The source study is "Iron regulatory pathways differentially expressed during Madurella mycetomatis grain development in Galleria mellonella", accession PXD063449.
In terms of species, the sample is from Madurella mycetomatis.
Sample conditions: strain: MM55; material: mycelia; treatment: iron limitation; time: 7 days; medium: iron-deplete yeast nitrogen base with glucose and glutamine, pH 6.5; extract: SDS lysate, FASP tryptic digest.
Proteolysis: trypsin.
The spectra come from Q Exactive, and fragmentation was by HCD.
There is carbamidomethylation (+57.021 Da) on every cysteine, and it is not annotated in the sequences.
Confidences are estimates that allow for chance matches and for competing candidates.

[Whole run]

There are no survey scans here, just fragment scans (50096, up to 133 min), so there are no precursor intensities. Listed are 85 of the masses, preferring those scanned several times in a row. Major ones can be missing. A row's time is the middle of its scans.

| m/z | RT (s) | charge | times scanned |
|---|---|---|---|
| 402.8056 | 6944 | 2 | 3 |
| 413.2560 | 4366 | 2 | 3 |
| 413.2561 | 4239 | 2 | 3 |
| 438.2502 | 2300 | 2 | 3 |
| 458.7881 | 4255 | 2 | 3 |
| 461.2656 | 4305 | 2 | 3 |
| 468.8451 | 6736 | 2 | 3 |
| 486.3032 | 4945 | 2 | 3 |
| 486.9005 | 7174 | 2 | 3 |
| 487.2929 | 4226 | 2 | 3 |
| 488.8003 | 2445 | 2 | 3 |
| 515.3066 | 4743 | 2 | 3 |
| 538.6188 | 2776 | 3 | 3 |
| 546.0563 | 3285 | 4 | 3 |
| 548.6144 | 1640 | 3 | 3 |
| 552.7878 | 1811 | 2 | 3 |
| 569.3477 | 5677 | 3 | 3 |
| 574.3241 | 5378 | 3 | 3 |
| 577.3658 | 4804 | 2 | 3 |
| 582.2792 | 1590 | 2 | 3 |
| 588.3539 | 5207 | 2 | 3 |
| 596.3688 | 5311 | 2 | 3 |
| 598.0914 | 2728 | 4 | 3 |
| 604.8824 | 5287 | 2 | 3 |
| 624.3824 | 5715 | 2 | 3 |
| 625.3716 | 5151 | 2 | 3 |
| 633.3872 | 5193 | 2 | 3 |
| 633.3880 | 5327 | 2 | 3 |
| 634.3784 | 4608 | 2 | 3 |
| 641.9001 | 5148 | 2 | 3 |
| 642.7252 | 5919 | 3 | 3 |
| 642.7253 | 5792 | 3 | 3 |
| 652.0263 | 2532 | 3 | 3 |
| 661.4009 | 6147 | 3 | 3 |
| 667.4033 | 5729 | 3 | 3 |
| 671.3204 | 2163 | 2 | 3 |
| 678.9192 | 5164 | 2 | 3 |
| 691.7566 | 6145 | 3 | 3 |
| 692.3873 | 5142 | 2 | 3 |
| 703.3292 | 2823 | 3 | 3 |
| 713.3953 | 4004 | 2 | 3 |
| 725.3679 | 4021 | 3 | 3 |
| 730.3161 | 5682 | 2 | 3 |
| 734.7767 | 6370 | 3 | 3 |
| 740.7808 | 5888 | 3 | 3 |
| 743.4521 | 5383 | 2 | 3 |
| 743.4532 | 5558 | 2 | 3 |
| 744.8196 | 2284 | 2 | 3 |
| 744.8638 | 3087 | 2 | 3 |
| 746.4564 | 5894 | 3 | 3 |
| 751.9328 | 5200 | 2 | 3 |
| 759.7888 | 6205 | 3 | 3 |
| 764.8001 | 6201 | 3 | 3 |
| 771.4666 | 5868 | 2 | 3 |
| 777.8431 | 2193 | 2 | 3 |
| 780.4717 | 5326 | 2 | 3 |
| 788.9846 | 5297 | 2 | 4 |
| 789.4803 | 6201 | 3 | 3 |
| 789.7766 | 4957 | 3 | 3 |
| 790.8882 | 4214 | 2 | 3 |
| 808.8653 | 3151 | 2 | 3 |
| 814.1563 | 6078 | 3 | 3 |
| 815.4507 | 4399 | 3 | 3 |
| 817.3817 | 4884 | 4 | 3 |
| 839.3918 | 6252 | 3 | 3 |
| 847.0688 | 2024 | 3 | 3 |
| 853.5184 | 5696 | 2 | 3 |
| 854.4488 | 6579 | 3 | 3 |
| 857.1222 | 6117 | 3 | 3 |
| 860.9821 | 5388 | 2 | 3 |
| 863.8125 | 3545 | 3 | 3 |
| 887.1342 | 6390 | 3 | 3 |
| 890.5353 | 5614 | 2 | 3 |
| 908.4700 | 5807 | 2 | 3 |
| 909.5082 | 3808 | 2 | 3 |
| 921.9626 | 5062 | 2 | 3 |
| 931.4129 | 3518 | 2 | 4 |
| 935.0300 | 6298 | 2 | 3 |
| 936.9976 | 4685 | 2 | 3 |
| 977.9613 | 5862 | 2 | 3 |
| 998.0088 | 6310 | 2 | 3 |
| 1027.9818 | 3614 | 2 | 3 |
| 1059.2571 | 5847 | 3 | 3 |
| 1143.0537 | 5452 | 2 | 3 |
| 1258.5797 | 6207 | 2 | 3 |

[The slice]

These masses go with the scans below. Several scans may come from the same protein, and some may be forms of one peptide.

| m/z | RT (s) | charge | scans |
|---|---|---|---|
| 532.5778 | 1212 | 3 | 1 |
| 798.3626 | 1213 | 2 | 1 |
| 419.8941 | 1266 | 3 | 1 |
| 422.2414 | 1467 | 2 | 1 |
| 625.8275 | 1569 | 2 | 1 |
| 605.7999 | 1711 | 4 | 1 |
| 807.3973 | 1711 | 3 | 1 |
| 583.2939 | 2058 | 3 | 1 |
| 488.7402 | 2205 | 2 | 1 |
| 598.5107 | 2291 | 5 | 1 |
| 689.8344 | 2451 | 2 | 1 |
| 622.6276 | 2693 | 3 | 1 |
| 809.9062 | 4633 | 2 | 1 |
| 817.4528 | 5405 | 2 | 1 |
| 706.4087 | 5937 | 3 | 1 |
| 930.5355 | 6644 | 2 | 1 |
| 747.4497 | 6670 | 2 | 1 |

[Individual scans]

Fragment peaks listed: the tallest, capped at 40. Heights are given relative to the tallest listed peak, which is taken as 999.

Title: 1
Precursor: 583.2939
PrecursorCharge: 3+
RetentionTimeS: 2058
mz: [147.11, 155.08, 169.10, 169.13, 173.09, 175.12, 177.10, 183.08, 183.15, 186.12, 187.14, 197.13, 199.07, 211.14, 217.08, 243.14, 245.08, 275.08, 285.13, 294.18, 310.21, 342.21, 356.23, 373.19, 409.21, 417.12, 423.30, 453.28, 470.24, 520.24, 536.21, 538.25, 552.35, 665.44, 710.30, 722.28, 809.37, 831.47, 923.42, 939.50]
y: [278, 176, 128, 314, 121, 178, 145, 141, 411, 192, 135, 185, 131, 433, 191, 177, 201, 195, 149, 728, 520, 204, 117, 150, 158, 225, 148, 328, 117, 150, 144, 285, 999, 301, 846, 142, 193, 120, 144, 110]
Candidate: GGKPIVICNVGDEDFK
Assignment confidence: confident
Source protein: glutamine--fructose-6-phosphate transaminase (isomerizing) (MMYC01_206303, A0A175VXW8)
Ion assignments: {"y1": 147.11, "y2": 294.18, "y3": 409.21, "y4": 538.25, "y6": 710.30, "y7": 809.37, "y8": 923.42, "b3": 243.14, "b5": 453.28, "b6": 552.35, "b7": 665.44, "b9": 939.50, "y4-H2O": 520.24, "internal-PI-CO": 183.15, "internal-GK": 186.12, "internal-PI": 211.14, "internal-DE-CO": 217.08, "internal-DE": 245.08, "internal-CN": 275.08, "internal-PIV": 310.21, "internal-GDED": 417.12, "internal-PIVI": 423.30}

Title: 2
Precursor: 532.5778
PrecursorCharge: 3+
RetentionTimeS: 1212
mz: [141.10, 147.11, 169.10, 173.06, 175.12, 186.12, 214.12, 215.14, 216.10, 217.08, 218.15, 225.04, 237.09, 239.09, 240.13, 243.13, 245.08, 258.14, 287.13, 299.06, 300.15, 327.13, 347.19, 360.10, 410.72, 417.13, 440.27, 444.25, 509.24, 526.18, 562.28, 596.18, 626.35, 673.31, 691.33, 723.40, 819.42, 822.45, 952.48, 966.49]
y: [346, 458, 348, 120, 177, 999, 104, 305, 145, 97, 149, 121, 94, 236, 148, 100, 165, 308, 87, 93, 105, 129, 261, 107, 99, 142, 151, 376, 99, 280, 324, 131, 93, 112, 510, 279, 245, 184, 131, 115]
Candidate: NVGDEDFKESQAEK
Assignment confidence: confident
Source protein: glutamine--fructose-6-phosphate transaminase (isomerizing) (MMYC01_206303, A0A175VXW8)
Ion assignments: {"y1": 147.11, "y3": 347.19, "y5": 562.28, "y6": 691.33, "y7": 819.42, "y8": 966.49, "b2": 214.12, "y2-H2O": 258.14, "y6-H2O": 673.31, "a2": 186.12, "internal-GD": 173.06, "internal-SQ": 216.10, "internal-ES": 217.08, "internal-DE": 245.08, "internal-SQA": 287.13, "internal-DED": 360.10, "internal-GDED": 417.13}

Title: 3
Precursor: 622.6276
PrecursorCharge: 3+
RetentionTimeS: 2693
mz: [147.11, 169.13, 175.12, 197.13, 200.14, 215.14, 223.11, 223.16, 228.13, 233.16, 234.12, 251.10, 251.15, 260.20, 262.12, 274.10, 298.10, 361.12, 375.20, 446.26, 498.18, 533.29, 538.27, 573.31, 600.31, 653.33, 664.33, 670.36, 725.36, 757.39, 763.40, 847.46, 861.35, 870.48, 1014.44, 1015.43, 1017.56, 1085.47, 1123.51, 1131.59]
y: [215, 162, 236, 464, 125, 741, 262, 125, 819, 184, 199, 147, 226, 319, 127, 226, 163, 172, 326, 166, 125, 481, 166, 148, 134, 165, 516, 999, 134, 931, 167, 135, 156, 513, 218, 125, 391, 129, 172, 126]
Candidate: EISYLHCEAVMSGELK
Assignment confidence: fairly confident
Source protein: glutamine--fructose-6-phosphate transaminase (isomerizing) (MMYC01_206303, A0A175VXW8)
Ion assignments: {"y1": 147.11, "y2": 260.20, "y4": 446.26, "y5": 533.29, "y6": 664.33, "y7": 763.40, "y10": 1123.51, "b6-H2O": 725.36, "b8-H2O": 1014.44, "b9-H2O": 1085.47, "a2": 215.14, "internal-SGE": 274.10, "internal-CEA": 361.12, "internal-HCEA": 498.18}

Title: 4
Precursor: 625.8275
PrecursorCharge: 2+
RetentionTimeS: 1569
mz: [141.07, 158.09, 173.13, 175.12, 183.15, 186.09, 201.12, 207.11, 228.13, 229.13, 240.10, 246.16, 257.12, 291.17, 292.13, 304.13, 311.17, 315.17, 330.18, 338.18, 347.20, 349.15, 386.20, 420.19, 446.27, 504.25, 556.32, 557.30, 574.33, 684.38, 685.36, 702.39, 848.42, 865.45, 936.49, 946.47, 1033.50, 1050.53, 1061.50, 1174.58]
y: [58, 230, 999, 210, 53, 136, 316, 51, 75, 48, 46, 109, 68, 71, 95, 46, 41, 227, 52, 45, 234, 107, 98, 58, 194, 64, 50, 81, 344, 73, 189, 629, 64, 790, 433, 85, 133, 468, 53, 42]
Candidate: SLNAYQQVTAR
Assignment confidence: confident
Source protein: glutamine--fructose-6-phosphate transaminase (isomerizing) (MMYC01_206303, A0A175VXW8)
Ion assignments: {"y1": 175.12, "y2": 246.16, "y3": 347.20, "y4": 446.27, "y5": 574.33, "y6": 702.39, "y7": 865.45, "y8": 936.49, "y9": 1050.53, "b2": 201.12, "b3": 315.17, "b4": 386.20, "y1-NH3": 158.09, "y2-NH3": 229.13, "y3-NH3": 330.18, "y5-H2O": 556.32, "y5-NH3": 557.30, "y6-H2O": 684.38, "y6-NH3": 685.36, "y7-NH3": 848.42, "y9-NH3": 1033.50, "a2": 173.13, "internal-NA": 186.09, "internal-LN": 228.13, "internal-QQ": 257.12, "internal-YQ": 292.13, "internal-NAY": 349.15, "internal-YQQ": 420.19}

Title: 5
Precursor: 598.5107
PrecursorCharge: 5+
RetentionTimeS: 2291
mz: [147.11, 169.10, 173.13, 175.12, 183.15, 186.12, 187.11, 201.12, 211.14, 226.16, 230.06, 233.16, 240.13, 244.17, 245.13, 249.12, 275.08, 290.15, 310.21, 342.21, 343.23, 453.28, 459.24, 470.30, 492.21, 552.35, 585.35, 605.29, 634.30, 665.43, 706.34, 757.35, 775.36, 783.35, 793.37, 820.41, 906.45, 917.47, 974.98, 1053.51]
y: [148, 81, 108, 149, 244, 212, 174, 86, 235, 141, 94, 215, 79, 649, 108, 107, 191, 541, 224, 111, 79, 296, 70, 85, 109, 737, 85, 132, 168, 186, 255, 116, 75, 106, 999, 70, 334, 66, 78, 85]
Candidate: GGKPIVICNVGDEDFKESQAEKIEVPK isolated at M+2
Assignment confidence: fairly confident
Source protein: glutamine--fructose-6-phosphate transaminase (isomerizing) (MMYC01_206303, A0A175VXW8)
Ion assignments: {"y1": 147.11, "y2": 244.17, "y3": 343.23, "y5": 585.35, "y17²⁺": 974.98, "b5": 453.28, "b6": 552.35, "b7": 665.43, "y2-H2O": 226.16, "internal-PIV": 310.21, "internal-KIEV": 470.30}

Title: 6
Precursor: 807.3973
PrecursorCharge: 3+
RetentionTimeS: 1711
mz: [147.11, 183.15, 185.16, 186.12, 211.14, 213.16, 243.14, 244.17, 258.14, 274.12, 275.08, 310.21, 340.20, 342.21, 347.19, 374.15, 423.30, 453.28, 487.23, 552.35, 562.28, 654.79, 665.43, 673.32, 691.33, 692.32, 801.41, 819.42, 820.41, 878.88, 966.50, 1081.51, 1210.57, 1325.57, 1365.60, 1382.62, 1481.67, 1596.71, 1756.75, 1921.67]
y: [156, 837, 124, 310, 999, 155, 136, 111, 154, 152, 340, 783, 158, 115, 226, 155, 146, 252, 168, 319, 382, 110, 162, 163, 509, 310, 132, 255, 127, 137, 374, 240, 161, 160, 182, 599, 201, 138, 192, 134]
Against scan 1, the neutral mass is about 672.31 Da heavier. Shared peaks include scan 1's b3, b5, b6, b7 and y1. Moved by the same mass: scan 1's y2 to 966.50 (y8 here), y3 to 1081.51 (y9 here), y4 to 1210.57 (y10 here), y6 to 1382.62 (y12 here), y7 to 1481.67 (y13 here).
Candidate: GGKPIVICNVGDEDFKESQAEK
Assignment confidence: confident
Source protein: glutamine--fructose-6-phosphate transaminase (isomerizing) (MMYC01_206303, A0A175VXW8)
Ion assignments: {"y1": 147.11, "y3": 347.19, "y5": 562.28, "y6": 691.33, "y7": 819.42, "y8": 966.50, "y9": 1081.51, "y10": 1210.57, "y11": 1325.57, "y12": 1382.62, "y13": 1481.67, "b3": 243.14, "b4": 340.20, "b5": 453.28, "b6": 552.35, "b7": 665.43, "y2-H2O": 258.14, "y6-H2O": 673.32, "y7-H2O": 801.41, "y11-NH3²⁺": 654.79, "y12-NH3": 1365.60, "internal-PI-CO": 183.15, "internal-IV-CO": 185.16, "internal-GK": 186.12, "internal-PI": 211.14, "internal-IV": 213.16, "internal-IC": 274.12, "internal-CN": 275.08, "internal-PIV": 310.21, "internal-CNV": 374.15, "internal-PIVI": 423.30, "internal-VICN": 487.23}

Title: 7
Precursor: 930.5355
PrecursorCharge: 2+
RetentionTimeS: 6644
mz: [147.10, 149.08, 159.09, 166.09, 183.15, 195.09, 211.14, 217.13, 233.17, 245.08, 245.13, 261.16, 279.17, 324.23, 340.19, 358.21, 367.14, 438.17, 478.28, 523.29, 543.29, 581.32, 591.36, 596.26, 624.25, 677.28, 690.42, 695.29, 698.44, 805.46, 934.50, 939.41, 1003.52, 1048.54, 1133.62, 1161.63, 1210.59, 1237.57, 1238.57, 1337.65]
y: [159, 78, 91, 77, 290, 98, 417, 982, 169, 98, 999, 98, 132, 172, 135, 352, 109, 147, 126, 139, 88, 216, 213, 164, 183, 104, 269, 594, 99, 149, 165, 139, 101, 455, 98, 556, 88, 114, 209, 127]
Candidate: HGVLALVDENLPIIMIL
Assignment confidence: confident
Source protein: glutamine--fructose-6-phosphate transaminase (isomerizing) (MMYC01_206303, A0A175VXW8)
Ion assignments: {"b2": 195.09, "b5": 478.28, "b6": 591.36, "b7": 690.42, "b8": 805.46, "b9": 934.50, "b10": 1048.54, "b11": 1161.63, "b11²⁺": 581.32, "internal-LPI": 324.23}

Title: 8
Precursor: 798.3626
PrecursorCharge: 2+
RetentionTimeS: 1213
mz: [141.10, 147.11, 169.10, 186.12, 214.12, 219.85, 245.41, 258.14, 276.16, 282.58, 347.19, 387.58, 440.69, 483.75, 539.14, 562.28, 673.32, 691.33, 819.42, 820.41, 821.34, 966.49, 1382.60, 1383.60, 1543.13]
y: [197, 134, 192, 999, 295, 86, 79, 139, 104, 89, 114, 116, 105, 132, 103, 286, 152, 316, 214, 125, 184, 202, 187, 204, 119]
Same neutral mass as scan 2, in a different charge state and at about the same time. Recurring here: scan 2's b2, y1, y3, y5, y6, y7 and y8.
Candidate: NVGDEDFKESQAEK
Assignment confidence: confident
Source protein: glutamine--fructose-6-phosphate transaminase (isomerizing) (MMYC01_206303, A0A175VXW8)
Ion assignments: {"y1": 147.11, "y2": 276.16, "y3": 347.19, "y5": 562.28, "y6": 691.33, "y7": 819.42, "y8": 966.49, "y8²⁺": 483.75, "y12": 1382.60, "b2": 214.12, "y2-H2O": 258.14, "y6-H2O": 673.32, "a2": 186.12, "y12+i": 1383.60}

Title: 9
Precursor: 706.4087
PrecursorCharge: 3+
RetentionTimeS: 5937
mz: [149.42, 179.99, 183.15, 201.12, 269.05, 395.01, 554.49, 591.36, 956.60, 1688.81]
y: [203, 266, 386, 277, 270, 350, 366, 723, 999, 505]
Candidate: HGVLALVDENLPIIMILTR
Assignment confidence: tentative
Source protein: glutamine--fructose-6-phosphate transaminase (isomerizing) (MMYC01_206303, A0A175VXW8), if the peptide is right
Ion assignments: {"y8": 956.60, "b6": 591.36}

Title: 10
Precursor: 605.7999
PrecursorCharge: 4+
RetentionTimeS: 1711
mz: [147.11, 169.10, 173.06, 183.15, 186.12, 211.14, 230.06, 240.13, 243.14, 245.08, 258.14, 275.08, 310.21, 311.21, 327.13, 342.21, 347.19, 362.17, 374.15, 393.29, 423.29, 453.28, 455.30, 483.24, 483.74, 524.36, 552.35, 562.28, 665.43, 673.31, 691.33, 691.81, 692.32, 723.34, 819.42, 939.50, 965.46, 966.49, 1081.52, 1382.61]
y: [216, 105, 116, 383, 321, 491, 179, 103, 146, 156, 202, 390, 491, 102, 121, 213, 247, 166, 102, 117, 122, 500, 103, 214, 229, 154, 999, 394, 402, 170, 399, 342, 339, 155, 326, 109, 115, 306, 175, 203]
Same neutral mass as scan 6, at another charge and at about the same time. Shared peaks include scan 6's y1, y3, y5, y6, y7, y8, y9 and y12.
Candidate: GGKPIVICNVGDEDFKESQAEK
Assignment confidence: confident
Source protein: glutamine--fructose-6-phosphate transaminase (isomerizing) (MMYC01_206303, A0A175VXW8)
Ion assignments: {"y1": 147.11, "y3": 347.19, "y5": 562.28, "y6": 691.33, "y7": 819.42, "y8": 966.49, "y8²⁺": 483.74, "y9": 1081.52, "y12": 1382.61, "y12²⁺": 691.81, "b3": 243.14, "b5": 453.28, "b6": 552.35, "b7": 665.43, "b9": 939.50, "y2-H2O": 258.14, "y6-H2O": 673.31, "a6": 524.36, "internal-GD": 173.06, "internal-PI-CO": 183.15, "internal-GK": 186.12, "internal-PI": 211.14, "internal-DE": 245.08, "internal-CN": 275.08, "internal-PIV": 310.21, "internal-CNV": 374.15, "internal-PIVI": 423.29}

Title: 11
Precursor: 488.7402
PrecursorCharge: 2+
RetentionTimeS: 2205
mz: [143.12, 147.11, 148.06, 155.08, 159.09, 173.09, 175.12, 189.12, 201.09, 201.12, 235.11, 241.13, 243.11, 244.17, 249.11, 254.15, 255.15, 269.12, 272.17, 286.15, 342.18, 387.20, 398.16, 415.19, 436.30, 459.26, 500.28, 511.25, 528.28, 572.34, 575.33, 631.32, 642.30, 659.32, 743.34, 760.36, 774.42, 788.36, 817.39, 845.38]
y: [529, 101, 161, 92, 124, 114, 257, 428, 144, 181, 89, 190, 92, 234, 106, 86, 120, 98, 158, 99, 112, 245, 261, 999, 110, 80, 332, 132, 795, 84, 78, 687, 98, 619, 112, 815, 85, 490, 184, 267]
Candidate: REEIMEGL
Assignment confidence: confident
Source protein: glutamine--fructose-6-phosphate transaminase (isomerizing) (MMYC01_206303, A0A175VXW8)
Ion assignments: {"y2": 189.12, "b2": 286.15, "b3": 415.19, "b4": 528.28, "b5": 659.32, "b6": 788.36, "b7": 845.38, "b2-NH3": 269.12, "b3-NH3": 398.16, "b4-NH3": 511.25, "b5-NH3": 642.30, "a3": 387.20, "a4": 500.28, "a5": 631.32, "a6": 760.36, "a7": 817.39}

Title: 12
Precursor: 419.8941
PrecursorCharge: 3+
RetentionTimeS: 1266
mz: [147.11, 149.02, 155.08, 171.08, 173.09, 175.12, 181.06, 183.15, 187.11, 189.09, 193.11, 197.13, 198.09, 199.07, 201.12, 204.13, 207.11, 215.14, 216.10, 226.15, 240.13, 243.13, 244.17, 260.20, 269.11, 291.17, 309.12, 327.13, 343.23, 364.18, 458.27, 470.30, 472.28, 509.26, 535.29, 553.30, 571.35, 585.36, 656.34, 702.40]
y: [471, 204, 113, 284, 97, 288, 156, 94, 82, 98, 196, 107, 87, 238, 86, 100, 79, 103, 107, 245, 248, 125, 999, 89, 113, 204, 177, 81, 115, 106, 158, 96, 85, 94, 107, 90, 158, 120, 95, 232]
Candidate: ESQAEKIEVPK
Assignment confidence: fairly confident
Source protein: glutamine--fructose-6-phosphate transaminase (isomerizing) (MMYC01_206303, A0A175VXW8)
Ion assignments: {"y1": 147.11, "y2": 244.17, "y3": 343.23, "y4": 472.28, "y5": 585.36, "y2-H2O": 226.15, "b2-H2O": 199.07, "b3-H2O": 327.13, "a2": 189.09, "internal-KIEV": 470.30}

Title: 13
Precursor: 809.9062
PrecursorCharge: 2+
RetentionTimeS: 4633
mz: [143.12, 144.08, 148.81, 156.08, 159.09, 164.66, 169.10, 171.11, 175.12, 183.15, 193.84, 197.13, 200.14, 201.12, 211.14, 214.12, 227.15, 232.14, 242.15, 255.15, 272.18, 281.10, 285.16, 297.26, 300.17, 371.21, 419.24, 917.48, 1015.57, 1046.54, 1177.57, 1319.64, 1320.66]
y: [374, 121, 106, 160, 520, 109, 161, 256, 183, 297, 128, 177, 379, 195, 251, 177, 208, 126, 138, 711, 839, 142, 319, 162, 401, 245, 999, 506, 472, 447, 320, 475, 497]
Candidate: WLAAMEGLNVDFPR
Assignment confidence: confident
Source protein: glutamine--fructose-6-phosphate transaminase (isomerizing) (MMYC01_206303, A0A175VXW8)
Ion assignments: {"y1": 175.12, "y2": 272.18, "y3": 419.24, "y8": 917.48, "y10": 1177.57, "y12": 1319.64, "b2": 300.17, "b3": 371.21, "y2-NH3": 255.15, "internal-GL-CO": 143.12, "internal-GL": 171.11, "internal-NV": 214.12, "internal-GLN": 285.16, "imm. W": 159.09}

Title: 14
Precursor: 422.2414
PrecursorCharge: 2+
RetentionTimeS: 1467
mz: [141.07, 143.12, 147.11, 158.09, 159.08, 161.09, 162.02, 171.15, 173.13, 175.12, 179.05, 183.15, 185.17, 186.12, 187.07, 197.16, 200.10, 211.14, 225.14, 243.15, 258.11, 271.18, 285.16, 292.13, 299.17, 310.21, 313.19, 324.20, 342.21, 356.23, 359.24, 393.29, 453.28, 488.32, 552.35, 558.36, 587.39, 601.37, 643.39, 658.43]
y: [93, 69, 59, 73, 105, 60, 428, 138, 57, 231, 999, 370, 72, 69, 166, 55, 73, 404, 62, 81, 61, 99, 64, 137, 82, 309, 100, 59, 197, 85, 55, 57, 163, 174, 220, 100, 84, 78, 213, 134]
Against scan 1, this peptide measures about 904.39 Da lighter. Recurring here: that scan's b3, b5 and b6.
Candidate: GGKPIVIC
Assignment confidence: fairly confident
Source protein: glutamine--fructose-6-phosphate transaminase (isomerizing) (MMYC01_206303, A0A175VXW8)
Ion assignments: {"y1": 179.05, "y2": 292.13, "b3": 243.15, "b5": 453.28, "b6": 552.35, "b3-H2O": 225.14, "internal-PIV": 310.21}

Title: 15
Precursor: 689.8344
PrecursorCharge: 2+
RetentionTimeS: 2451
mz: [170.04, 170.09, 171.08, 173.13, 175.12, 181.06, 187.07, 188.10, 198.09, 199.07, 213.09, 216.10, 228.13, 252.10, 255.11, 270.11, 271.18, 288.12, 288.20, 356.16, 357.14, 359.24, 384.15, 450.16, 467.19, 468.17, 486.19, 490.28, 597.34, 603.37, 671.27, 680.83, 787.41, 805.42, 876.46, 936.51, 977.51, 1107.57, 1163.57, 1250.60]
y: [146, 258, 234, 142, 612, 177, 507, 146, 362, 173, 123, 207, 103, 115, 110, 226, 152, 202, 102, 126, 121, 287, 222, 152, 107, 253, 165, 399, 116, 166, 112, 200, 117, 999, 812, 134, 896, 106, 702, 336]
Candidate: QSGETADSLMALR
Assignment confidence: confident
Source protein: glutamine--fructose-6-phosphate transaminase (isomerizing) (MMYC01_206303, A0A175VXW8)
Ion assignments: {"y1": 175.12, "y2": 288.20, "y3": 359.24, "y4": 490.28, "y5": 603.37, "y7": 805.42, "y8": 876.46, "y9": 977.51, "y11": 1163.57, "y12": 1250.60, "b2": 216.10, "y2-NH3": 271.18, "y7-H2O": 787.41, "b2-H2O": 198.09, "b2-NH3": 199.07, "b3-H2O": 255.11, "b4-H2O": 384.15, "b5-NH3": 486.19, "b7-H2O": 671.27, "a2": 188.10, "p-H2O²⁺": 680.83, "internal-GE": 187.07, "internal-GET-H2O": 270.11, "internal-GET": 288.12}

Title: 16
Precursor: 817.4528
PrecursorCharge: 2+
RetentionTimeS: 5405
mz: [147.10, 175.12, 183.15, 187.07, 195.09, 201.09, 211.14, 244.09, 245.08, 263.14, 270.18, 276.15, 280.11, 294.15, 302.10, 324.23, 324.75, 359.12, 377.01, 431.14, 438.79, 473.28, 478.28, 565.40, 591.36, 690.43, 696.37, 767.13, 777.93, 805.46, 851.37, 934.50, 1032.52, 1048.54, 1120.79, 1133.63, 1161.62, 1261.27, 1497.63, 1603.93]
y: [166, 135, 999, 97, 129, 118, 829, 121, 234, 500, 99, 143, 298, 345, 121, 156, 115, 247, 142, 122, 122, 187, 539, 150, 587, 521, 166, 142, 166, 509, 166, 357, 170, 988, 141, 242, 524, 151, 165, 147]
Compared with scan 7, this peptide measures about 226.17 Da lighter. Recurring here: scan 7's b2, b5, b6, b7, b8, b9, b10 and b11.
Candidate: HGVLALVDENLPIIM
Assignment confidence: confident
Source protein: glutamine--fructose-6-phosphate transaminase (isomerizing) (MMYC01_206303, A0A175VXW8)
Ion assignments: {"y2": 263.14, "y4": 473.28, "b2": 195.09, "b3": 294.15, "b5": 478.28, "b6": 591.36, "b7": 690.43, "b8": 805.46, "b9": 934.50, "b10": 1048.54, "b11": 1161.62, "b3-H2O": 276.15, "a11": 1133.63, "internal-LP-CO": 183.15, "internal-LP": 211.14, "internal-EN": 244.09, "internal-DE": 245.08, "internal-GVL": 270.18, "internal-LPI": 324.23, "internal-DEN": 359.12}

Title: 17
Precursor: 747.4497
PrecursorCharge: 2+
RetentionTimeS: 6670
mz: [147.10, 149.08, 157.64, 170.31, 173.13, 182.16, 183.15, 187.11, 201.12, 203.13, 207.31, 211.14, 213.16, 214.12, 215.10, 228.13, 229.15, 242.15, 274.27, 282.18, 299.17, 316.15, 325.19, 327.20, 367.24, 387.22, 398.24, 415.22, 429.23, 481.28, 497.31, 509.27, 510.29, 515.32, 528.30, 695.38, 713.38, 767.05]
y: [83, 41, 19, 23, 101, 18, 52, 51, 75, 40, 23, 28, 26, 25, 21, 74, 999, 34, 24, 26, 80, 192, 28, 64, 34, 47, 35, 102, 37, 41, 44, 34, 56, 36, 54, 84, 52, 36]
Candidate: TVDVLQGILNVIPL
Assignment confidence: fairly confident
Source protein: glutamine--fructose-6-phosphate transaminase (isomerizing) (MMYC01_206303, A0A175VXW8)
Ion assignments: {"y2": 229.15, "b2": 201.12, "b3": 316.15, "b4": 415.22, "b5": 528.30, "b7": 713.38, "y2-H2O": 211.14, "b5-H2O": 510.29, "b7-H2O": 695.38, "a2": 173.13, "a4": 387.22, "internal-VD-CO": 187.11, "internal-NV": 214.12, "internal-VD": 215.10, "internal-LN": 228.13, "internal-LQ": 242.15, "internal-LQG": 299.17, "internal-LNV": 327.20, "internal-VLQG": 398.24}

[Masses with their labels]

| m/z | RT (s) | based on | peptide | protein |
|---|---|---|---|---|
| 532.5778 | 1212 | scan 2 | NVGDEDFKESQAEK | glutamine--fructose-6-phosphate transaminase (isomerizing) (A0A175VXW8) |
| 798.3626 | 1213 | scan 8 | NVGDEDFKESQAEK | glutamine--fructose-6-phosphate transaminase (isomerizing) (A0A175VXW8) |
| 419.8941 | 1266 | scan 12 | ESQAEKIEVPK | glutamine--fructose-6-phosphate transaminase (isomerizing) (A0A175VXW8) |
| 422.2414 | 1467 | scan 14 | GGKPIVIC | glutamine--fructose-6-phosphate transaminase (isomerizing) (A0A175VXW8) |
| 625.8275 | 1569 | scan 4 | SLNAYQQVTAR | glutamine--fructose-6-phosphate transaminase (isomerizing) (A0A175VXW8) |
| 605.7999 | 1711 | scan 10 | GGKPIVICNVGDEDFKESQAEK | glutamine--fructose-6-phosphate transaminase (isomerizing) (A0A175VXW8) |
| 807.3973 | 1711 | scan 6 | GGKPIVICNVGDEDFKESQAEK | glutamine--fructose-6-phosphate transaminase (isomerizing) (A0A175VXW8) |
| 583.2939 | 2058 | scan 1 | GGKPIVICNVGDEDFK | glutamine--fructose-6-phosphate transaminase (isomerizing) (A0A175VXW8) |
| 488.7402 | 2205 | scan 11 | REEIMEGL | glutamine--fructose-6-phosphate transaminase (isomerizing) (A0A175VXW8) |
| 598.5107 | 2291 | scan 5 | GGKPIVICNVGDEDFKESQAEKIEVPK isolated at M+2 | glutamine--fructose-6-phosphate transaminase (isomerizing) (A0A175VXW8) |
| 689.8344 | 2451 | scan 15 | QSGETADSLMALR | glutamine--fructose-6-phosphate transaminase (isomerizing) (A0A175VXW8) |
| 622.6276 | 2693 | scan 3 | EISYLHCEAVMSGELK | glutamine--fructose-6-phosphate transaminase (isomerizing) (A0A175VXW8) |
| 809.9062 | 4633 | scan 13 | WLAAMEGLNVDFPR | glutamine--fructose-6-phosphate transaminase (isomerizing) (A0A175VXW8) |
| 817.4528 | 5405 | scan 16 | HGVLALVDENLPIIM | glutamine--fructose-6-phosphate transaminase (isomerizing) (A0A175VXW8) |
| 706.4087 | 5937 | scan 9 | HGVLALVDENLPIIMILTR (uncertain) | glutamine--fructose-6-phosphate transaminase (isomerizing) (A0A175VXW8), if the peptide is right |
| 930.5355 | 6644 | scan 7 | HGVLALVDENLPIIMIL | glutamine--fructose-6-phosphate transaminase (isomerizing) (A0A175VXW8) |
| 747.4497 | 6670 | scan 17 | TVDVLQGILNVIPL | glutamine--fructose-6-phosphate transaminase (isomerizing) (A0A175VXW8) |

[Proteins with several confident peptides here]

- Scans 1, 2, 3, 4, 5, 6, 7, 8, 10, 11, 12, 13, 14, 15, 16 and 17: 14 peptides of glutamine--fructose-6-phosphate transaminase (isomerizing) (MMYC01_206303, A0A175VXW8). These scans cover residues 442-454, 523-530, 582-614, 623-674 and 680-693 of its 702 residues. Scan 9 may belong here too.